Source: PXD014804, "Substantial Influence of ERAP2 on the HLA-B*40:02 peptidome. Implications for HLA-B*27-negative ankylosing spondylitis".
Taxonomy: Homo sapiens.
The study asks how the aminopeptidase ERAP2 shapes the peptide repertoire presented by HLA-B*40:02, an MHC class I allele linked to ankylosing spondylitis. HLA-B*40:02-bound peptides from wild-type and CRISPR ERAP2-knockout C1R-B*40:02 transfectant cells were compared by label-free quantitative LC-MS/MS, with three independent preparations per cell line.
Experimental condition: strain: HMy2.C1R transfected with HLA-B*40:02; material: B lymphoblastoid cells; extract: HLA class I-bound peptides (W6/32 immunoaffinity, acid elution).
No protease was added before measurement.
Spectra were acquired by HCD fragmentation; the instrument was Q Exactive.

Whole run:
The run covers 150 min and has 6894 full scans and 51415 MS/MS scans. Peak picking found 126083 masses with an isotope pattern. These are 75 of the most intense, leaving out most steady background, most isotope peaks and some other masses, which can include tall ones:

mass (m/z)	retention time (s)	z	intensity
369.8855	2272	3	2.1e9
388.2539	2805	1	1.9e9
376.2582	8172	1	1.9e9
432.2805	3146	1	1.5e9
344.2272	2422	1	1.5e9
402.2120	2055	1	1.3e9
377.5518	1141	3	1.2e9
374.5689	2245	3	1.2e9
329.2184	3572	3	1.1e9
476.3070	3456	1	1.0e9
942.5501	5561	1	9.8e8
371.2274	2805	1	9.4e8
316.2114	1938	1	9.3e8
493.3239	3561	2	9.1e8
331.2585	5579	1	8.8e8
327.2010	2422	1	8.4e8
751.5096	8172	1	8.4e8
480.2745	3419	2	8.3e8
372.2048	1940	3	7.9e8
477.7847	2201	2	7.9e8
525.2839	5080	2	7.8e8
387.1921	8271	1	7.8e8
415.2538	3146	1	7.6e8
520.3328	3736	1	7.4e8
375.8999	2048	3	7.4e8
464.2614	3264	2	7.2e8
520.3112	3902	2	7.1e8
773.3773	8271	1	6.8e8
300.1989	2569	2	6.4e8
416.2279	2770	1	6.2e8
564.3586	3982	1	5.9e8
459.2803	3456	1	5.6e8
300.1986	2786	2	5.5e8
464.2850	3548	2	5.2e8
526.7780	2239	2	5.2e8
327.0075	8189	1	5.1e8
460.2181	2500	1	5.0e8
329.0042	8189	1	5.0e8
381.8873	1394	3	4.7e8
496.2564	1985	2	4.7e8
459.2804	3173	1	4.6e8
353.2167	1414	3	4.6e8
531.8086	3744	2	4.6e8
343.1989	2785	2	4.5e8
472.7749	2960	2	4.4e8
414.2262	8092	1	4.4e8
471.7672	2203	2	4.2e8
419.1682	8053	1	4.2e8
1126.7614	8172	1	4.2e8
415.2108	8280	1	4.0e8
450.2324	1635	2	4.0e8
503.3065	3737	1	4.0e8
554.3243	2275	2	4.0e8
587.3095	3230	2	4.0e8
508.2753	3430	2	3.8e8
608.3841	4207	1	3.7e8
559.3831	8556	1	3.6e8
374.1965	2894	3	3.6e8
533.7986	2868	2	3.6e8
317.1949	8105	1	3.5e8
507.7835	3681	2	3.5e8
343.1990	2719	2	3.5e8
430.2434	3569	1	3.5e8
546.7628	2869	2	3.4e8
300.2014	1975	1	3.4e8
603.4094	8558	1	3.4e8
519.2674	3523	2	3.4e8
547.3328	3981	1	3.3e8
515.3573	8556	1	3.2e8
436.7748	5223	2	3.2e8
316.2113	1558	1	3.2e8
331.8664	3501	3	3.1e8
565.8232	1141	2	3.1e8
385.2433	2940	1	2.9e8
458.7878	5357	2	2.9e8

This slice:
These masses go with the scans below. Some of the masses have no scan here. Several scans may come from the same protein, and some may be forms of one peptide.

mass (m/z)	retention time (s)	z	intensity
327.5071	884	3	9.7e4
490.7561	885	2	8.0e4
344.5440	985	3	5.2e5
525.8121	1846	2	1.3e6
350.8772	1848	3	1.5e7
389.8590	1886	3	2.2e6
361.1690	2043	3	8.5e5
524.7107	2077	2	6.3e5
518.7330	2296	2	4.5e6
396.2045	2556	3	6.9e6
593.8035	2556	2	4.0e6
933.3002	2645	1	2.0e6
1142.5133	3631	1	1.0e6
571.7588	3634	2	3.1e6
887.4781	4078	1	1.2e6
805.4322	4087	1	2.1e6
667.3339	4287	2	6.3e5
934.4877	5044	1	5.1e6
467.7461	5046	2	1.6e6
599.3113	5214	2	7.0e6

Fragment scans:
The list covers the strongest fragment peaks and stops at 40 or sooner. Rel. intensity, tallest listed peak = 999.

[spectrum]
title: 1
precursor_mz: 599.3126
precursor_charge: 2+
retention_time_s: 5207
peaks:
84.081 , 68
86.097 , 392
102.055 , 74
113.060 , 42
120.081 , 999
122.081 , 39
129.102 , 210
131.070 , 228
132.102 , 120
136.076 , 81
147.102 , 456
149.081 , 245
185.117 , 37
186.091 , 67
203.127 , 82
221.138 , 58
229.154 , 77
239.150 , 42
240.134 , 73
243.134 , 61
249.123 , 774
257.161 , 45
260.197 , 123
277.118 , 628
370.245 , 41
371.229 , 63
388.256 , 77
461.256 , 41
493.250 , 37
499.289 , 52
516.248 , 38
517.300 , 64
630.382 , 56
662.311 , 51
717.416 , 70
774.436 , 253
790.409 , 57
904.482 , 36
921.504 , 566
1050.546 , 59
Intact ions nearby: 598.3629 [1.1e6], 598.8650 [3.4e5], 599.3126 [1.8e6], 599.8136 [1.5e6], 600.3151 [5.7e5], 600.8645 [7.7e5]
Peptide call: FEFGSLEQKL (high, 99%)
Assigned peaks: imm F = 120.081; a2 = 249.123; b2 = 277.118; y8 = 921.504; imm L/I = 86.097; y7 = 774.436; y2 = 260.197; y1 = 132.102; y3 = 388.256; imm E = 102.055; y6 = 717.416; imm K-NH3 = 84.081; y4 = 517.300; y3-NH3 = 371.229; internal LE = 243.134; y9 = 1050.546; y5 = 630.382; y4-H2O = 499.289; internal QK = 257.161; y3-H2O = 370.245; y8^2 = 461.256; y8-NH3 = 904.482

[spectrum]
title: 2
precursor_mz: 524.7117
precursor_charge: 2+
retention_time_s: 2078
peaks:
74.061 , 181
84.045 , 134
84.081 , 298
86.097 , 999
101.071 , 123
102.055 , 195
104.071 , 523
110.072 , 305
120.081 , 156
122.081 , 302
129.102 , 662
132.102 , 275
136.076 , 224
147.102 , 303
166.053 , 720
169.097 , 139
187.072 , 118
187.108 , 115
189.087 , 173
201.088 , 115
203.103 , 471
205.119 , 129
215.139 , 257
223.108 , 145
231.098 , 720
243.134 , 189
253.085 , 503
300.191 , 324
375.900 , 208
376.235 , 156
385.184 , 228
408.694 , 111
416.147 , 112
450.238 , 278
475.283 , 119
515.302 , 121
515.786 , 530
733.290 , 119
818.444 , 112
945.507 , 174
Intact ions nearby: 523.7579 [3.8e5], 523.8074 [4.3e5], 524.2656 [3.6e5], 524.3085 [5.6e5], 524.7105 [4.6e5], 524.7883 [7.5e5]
Peptide call: TEVSSEYSM(ox) (high, 99%)
Assigned peaks: b2 = 231.098; y1 = 166.053; y2 = 253.085; a2 = 203.103; imm Y = 136.076; imm E = 102.055; a1 = 74.061; y2-CH4SO = 189.087; imm E-H2O = 84.045; y3 = 416.147

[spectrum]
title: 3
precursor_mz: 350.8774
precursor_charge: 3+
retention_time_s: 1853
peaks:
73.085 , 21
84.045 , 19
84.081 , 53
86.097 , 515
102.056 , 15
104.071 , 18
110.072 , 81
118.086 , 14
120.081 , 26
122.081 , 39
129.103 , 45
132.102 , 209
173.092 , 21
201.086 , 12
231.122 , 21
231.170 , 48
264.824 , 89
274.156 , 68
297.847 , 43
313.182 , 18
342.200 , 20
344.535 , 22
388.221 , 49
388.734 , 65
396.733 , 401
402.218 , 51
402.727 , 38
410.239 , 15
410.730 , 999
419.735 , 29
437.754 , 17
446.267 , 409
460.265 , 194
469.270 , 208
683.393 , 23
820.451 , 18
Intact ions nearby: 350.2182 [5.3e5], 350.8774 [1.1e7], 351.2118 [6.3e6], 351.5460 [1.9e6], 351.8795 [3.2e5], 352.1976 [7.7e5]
Peptide call: AERIRGHVL (high, 99%)
Assigned peaks: b7^2 = 410.730; imm L/I = 86.097; y1 = 132.102; b8^2 = 460.265; imm H = 110.072; b7-NH3^2 = 402.218; y2 = 231.170; b6 = 683.393; a2 = 173.092; b6^2 = 342.200; imm E-H2O = 84.045; b7 = 820.451; imm E = 102.056; b2 = 201.086

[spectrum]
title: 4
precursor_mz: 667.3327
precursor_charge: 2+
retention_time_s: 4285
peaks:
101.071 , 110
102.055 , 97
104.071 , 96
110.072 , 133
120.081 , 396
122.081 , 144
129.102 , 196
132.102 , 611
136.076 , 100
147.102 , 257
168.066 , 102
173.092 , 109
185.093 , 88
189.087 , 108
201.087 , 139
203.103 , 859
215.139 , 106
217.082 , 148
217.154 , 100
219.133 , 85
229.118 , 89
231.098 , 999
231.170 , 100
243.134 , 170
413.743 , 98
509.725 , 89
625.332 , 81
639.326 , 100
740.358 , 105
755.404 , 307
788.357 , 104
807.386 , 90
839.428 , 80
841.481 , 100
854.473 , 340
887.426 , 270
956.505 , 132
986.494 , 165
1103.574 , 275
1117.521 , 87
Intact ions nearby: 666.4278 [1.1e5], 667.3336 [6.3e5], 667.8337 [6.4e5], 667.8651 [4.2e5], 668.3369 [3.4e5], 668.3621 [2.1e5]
Peptide call: TEFDSTVTHVVV (fairly high, 90%)
Assigned peaks: b2 = 231.098; a2 = 203.103; imm F = 120.081; y10 = 1103.574; imm H = 110.072; y9 = 956.505; internal ST = 189.087; y2 = 217.154; y8 = 841.481; imm E = 102.055; b9^2 = 509.725; b10 = 1117.521

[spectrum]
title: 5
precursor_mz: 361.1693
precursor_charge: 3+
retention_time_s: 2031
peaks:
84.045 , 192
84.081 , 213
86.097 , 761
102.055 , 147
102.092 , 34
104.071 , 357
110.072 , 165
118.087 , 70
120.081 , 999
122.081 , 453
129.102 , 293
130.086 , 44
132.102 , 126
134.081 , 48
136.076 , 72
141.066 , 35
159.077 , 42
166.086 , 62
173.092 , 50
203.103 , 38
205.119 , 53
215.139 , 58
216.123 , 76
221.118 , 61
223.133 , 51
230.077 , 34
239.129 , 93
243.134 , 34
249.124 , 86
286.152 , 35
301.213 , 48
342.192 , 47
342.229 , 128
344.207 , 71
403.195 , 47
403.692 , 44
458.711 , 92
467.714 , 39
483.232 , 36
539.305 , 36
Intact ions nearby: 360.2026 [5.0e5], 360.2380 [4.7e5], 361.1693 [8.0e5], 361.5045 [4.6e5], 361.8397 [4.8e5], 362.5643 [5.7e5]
Peptide call: FEDGHYKSV (fairly high, 95%)
Assigned peaks: imm F = 120.081; imm K-NH3 = 84.081; imm E-H2O = 84.045; imm H = 110.072; imm E = 102.055; y8-H2O^2 = 458.711; a2 = 249.124; imm Y = 136.076; y1 = 118.087; y2 = 205.119; y7^2 = 403.195; y8^2 = 467.714

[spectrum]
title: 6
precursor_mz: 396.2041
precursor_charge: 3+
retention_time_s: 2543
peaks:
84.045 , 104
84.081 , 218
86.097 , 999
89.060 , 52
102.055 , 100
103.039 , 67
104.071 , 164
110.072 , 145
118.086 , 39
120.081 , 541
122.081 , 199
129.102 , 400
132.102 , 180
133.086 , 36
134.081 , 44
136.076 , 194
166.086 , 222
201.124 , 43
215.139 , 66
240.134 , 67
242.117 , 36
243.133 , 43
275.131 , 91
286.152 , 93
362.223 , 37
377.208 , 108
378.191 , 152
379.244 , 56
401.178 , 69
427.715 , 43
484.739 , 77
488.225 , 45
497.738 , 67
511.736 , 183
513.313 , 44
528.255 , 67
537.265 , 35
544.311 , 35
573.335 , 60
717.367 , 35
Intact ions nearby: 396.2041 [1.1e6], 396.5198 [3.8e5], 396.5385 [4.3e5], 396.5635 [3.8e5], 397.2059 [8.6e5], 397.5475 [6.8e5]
Peptide call: REFGNLHNTV (high, 99%)
Assigned peaks: imm L/I = 86.097; imm F = 120.081; imm H = 110.072; imm E-H2O = 84.045; imm E = 102.055; b2 = 286.152; b8^2 = 484.739; b7^2 = 427.715; y2-H2O = 201.124; y1 = 118.086; b6 = 717.367

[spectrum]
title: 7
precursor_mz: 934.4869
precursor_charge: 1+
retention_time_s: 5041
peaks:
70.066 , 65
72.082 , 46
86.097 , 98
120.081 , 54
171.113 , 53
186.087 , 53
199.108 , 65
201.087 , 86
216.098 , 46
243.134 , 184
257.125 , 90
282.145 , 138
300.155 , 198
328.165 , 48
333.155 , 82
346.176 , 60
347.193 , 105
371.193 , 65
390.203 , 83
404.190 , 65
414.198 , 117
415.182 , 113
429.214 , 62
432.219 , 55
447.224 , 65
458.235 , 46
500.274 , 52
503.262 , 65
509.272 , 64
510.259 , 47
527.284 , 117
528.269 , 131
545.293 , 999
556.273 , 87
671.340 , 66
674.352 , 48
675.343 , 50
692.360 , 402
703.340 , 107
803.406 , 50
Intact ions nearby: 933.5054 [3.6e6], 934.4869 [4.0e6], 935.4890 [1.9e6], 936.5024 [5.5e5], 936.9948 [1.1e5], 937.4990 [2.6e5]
Peptide call: IEFPTTNL (high, 99%)
Assigned peaks: y5 = 545.293; y6 = 692.360; internal PTT = 300.155; b2 = 243.134; internal PTT-H2O = 282.145; y5-NH3 = 528.269; internal PTTN = 414.198; y5-H2O = 527.284; y3 = 347.193; imm L/I = 86.097; b3 = 390.203; b6-H2O = 671.340; imm P = 70.066; internal FPTT = 447.224; internal PT = 199.108; internal FPT = 346.176; imm F = 120.081; internal PT-CO = 171.113; y6-H2O = 674.352; internal FPT-H2O = 328.165; internal TN = 216.098

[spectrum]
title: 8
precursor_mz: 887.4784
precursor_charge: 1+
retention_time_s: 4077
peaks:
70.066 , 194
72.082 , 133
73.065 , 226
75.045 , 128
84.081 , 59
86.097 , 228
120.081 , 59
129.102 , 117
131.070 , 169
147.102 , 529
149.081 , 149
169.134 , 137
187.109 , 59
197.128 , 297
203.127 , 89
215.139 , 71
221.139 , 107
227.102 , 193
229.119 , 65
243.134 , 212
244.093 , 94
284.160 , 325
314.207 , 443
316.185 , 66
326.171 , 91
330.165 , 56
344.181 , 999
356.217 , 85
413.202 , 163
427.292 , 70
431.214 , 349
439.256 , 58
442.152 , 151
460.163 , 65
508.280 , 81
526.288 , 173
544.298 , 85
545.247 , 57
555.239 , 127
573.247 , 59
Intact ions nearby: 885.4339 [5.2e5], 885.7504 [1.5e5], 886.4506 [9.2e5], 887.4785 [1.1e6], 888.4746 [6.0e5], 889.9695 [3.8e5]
Peptide call: LEITSPEV (fairly high, 90%)
Assigned peaks: y3 = 344.181; y4 = 431.214; imm L/I = 86.097; b2 = 243.134; imm P = 70.066; internal PE = 227.102; b5-H2O = 526.288; y4-H2O = 413.202; imm V = 72.082; y3-H2O = 326.171; b3 = 356.217; b5 = 544.298; a2 = 215.139; y2-H2O = 229.119; b4-H2O = 439.256

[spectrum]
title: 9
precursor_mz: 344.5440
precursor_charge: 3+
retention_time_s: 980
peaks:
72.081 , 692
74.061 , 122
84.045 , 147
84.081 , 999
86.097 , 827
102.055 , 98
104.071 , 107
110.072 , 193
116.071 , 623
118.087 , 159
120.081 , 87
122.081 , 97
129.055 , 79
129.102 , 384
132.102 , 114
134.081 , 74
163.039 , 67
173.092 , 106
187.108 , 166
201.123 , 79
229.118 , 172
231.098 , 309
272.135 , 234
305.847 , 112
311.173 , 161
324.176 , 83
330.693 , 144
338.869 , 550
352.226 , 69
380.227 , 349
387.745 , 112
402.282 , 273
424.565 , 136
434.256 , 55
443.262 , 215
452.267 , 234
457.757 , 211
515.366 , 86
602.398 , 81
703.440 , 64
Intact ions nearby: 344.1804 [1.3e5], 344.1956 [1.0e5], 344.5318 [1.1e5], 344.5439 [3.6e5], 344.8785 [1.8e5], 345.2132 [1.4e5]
Peptide call: KEATSIKRV (high, 99%)
Assigned peaks: imm K-NH3 = 84.081; imm L/I = 86.097; imm V = 72.081; p-NH3^3 = 338.869; y3 = 402.282; y8^2 = 452.267; y8-H2O^2 = 443.262; b3-H2O = 311.173; y1 = 118.087; imm E-H2O = 84.045; imm T = 74.061; y7^2 = 387.745; imm E = 102.055; y4 = 515.366; y5 = 602.398; y6^2 = 352.226; y6 = 703.440

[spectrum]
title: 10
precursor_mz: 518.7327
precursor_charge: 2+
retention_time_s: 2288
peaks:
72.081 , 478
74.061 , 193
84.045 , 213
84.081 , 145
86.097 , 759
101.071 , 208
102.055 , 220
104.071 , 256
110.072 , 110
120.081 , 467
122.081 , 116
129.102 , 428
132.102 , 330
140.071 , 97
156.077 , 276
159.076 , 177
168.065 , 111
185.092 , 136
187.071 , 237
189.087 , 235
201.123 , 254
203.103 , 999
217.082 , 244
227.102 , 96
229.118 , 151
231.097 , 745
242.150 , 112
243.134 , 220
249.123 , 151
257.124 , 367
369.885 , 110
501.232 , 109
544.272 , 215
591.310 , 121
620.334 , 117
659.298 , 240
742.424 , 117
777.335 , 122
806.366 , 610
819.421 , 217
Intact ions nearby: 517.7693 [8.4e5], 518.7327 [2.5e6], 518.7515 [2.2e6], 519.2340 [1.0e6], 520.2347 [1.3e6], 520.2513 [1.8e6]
Against scan 4, this peptide measures about 297.20 Da lighter. Shared peaks include scan 4's b2. Shifted by that mass: that scan's y8 to 544.272 (y5 here), y9 to 659.298 (y6 here), y10 to 806.366 (y7 here).
Peptide call: TEFDSTVTH (high, 99%)
Assigned peaks: a2 = 203.103; b2 = 231.097; y7 = 806.366; imm V = 72.081; imm F = 120.081; y2 = 257.124; y1 = 156.077; internal TV = 201.123; y6 = 659.298; internal ST = 189.087; imm E = 102.055; y5 = 544.272; imm E-H2O = 84.045; a1 = 74.061; imm H = 110.072

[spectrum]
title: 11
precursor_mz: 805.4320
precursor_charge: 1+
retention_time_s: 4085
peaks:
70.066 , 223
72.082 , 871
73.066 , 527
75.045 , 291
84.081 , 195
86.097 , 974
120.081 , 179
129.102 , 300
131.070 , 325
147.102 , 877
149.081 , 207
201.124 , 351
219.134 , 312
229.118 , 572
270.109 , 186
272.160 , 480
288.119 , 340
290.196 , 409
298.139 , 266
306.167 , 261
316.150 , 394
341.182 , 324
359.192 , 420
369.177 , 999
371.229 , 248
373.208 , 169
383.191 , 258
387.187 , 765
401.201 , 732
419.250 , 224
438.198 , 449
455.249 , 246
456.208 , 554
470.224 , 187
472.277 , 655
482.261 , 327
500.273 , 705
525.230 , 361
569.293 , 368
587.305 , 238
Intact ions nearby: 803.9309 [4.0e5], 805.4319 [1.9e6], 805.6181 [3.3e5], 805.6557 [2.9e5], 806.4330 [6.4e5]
Peptide call: VESALSSL (fairly high, 85%); else VESAISSL (very low, 15%)
Assigned peaks under the best match: b4-H2O = 369.177; imm L/I = 86.097; imm V = 72.082; b4 = 387.187; internal ESAL = 401.201; b5 = 500.273; y5-H2O = 472.277; b2 = 229.118; internal SAL = 272.160; a4 = 359.192; b3 = 316.150; b6-H2O = 569.293; a2 = 201.124; internal ESA = 288.119; b5-H2O = 482.261; y2 = 219.134; y3 = 306.167; b6 = 587.305; y4 = 419.250; internal ESA-H2O = 270.109

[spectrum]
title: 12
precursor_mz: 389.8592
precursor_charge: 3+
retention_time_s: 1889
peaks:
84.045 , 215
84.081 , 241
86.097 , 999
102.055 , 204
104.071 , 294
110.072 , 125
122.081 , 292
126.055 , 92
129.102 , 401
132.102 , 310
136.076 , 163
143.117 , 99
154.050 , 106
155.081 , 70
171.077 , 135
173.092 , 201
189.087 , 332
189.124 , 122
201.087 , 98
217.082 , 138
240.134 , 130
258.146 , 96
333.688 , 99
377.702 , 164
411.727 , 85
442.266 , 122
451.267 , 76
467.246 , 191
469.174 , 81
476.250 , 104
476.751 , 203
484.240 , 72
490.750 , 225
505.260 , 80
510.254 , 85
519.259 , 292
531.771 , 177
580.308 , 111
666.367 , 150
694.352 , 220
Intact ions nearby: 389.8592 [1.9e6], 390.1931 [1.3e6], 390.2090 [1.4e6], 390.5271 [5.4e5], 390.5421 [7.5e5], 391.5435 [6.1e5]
Peptide call: SEEKNERYL (high, 99%)
Assigned peaks: imm L/I = 86.097; a2 = 189.087; y1 = 132.102; imm K-NH3 = 84.081; y5 = 694.352; imm E-H2O = 84.045; imm E = 102.055; y7-H2O^2 = 467.246; imm Y = 136.076; b2 = 217.082; y4 = 580.308; y7^2 = 476.250; y6^2 = 411.727; y3 = 451.267

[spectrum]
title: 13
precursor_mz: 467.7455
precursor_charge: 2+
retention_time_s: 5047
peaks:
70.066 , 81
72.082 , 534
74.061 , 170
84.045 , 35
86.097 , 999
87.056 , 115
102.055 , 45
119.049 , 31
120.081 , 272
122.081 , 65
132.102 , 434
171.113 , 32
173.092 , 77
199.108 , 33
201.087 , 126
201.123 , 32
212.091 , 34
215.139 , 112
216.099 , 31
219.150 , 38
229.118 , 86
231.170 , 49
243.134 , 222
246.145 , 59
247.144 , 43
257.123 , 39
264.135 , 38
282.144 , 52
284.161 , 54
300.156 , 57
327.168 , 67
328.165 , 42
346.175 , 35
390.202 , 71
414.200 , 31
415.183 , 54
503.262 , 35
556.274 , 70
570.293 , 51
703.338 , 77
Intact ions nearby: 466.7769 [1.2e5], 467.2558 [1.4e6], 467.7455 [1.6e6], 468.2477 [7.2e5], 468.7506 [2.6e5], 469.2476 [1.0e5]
Peptide call: IEFPTTNL (fairly high, 90%)
Assigned peaks: imm L/I = 86.097; y1 = 132.102; imm F = 120.081; b2 = 243.134; imm T = 74.061; imm N = 87.056; a2 = 215.139; y2-NH3 = 229.118; imm P = 70.066; b3 = 390.202; y2 = 246.145; internal PTT = 300.156; internal PTT-H2O = 282.144; b5-H2O = 570.293; imm E = 102.055; internal FPT-H2O = 328.165; imm E-H2O = 84.045; internal FPT = 346.175; internal PT = 199.108; internal PT-CO = 171.113; internal PTTN = 414.200; internal TN = 216.099

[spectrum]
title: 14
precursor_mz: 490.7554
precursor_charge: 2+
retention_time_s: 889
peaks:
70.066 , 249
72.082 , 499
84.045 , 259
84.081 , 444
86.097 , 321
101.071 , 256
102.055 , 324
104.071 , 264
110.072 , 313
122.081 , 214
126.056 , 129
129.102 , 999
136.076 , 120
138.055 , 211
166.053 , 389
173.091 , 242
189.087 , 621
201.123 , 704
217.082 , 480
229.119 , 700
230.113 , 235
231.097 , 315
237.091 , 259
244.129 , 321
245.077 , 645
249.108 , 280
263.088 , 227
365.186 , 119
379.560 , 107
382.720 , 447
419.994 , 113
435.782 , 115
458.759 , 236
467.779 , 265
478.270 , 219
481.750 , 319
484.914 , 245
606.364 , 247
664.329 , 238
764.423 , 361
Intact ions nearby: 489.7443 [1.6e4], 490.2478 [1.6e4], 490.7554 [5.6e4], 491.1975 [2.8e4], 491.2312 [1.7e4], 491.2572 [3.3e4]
Peptide call: SESAKIKAM(ox) (fairly high, 90%)
Assigned peaks: a2 = 189.087; b2 = 217.082; y7^2 = 382.720; imm K-NH3 = 84.081; y1 = 166.053; imm E = 102.055; imm L/I = 86.097; p-H2O^2 = 481.750; imm E-H2O = 84.045; y2 = 237.091; y5 = 606.364; y2-CH4SO = 173.091; p-CH4SO^2 = 458.759; y4 = 478.270; y3 = 365.186

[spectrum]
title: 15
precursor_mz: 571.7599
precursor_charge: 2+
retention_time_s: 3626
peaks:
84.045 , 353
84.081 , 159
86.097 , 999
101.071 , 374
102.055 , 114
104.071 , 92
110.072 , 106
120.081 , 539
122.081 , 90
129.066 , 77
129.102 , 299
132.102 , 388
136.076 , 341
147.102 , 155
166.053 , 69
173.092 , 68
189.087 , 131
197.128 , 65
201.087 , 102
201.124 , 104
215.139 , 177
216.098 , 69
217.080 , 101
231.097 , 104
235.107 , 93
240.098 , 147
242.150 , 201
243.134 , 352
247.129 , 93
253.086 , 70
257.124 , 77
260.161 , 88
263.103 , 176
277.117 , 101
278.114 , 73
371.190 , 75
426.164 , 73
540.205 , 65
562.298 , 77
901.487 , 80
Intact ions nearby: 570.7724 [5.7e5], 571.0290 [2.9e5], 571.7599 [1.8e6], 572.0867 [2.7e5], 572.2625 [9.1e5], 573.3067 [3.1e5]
Peptide call: FDYNSQQQL (high, 99%)
Assigned peaks: imm L/I = 86.097; imm F = 120.081; y1 = 132.102; imm Q = 101.071; imm Q-NH3 = 84.045; y2-NH3 = 243.134; imm Y = 136.076; y2-H2O = 242.150; b2 = 263.103; a2 = 235.107; y2 = 260.161; internal QQ = 257.124; y3-NH3 = 371.190; b3 = 426.164; internal YN = 278.114; internal SQ = 216.098; b4 = 540.205

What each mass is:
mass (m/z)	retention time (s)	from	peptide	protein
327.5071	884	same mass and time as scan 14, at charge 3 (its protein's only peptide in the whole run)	SESAKIKAM(ox)	NIPBL (rests on one peptide)
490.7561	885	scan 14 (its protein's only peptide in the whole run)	SESAKIKAM(ox)	NIPBL (rests on one peptide)
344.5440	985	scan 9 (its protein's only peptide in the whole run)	KEATSIKRV	QTRT2 (rests on one peptide)
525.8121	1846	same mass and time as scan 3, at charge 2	AERIRGHVL	PUM1
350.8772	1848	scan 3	AERIRGHVL	PUM1
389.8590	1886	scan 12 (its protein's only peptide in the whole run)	SEEKNERYL	ARHGEF7 (rests on one peptide)
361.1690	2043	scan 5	FEDGHYKSV	KMT2B
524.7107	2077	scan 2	TEVSSEYSM(ox)	NSMCE2
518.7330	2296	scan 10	TEFDSTVTH	BARD1
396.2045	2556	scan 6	REFGNLHNTV	USP24
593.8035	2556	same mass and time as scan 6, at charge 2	REFGNLHNTV	USP24
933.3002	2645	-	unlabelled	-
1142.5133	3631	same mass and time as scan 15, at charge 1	FDYNSQQQL	PUM1 (or a close relative)
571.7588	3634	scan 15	FDYNSQQQL	PUM1 (or a close relative)
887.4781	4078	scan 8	LEITSPEV	MX2
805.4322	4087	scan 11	VESALSSL	NSMCE2 (or a close relative)
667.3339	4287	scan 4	TEFDSTVTHVVV	BARD1
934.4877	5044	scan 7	IEFPTTNL	USP24
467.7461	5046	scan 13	IEFPTTNL	USP24
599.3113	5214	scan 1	FEFGSLEQKL	PUM1

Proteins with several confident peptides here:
- Scans 1, 3 and 15: 3 peptides of Pumilio homolog 1 (PUM1, Q14671). These scans cover residues 379-387, 906-915 and 918-926 of its 1186 residues. 1 of the peptides could also come from a close relative.
- Scans 2 and 11: 2 peptides of E3 SUMO-protein ligase NSE2 (NSMCE2, Q96MF7). These scans cover residues 20-27 and 53-61 of its 247 residues. 1 of the peptides could also come from a close relative.
- Scans 4 and 10: 2 peptides of BRCA1-associated RING domain protein 1 (BARD1, Q99728). These scans cover residues 598-609 of its 777 residues.
- Scans 6, 7 and 13: 2 peptides of Ubiquitin carboxyl-terminal hydrolase 24 (USP24, Q9UPU5). These scans cover residues 121-128 and 2335-2344 of its 2620 residues.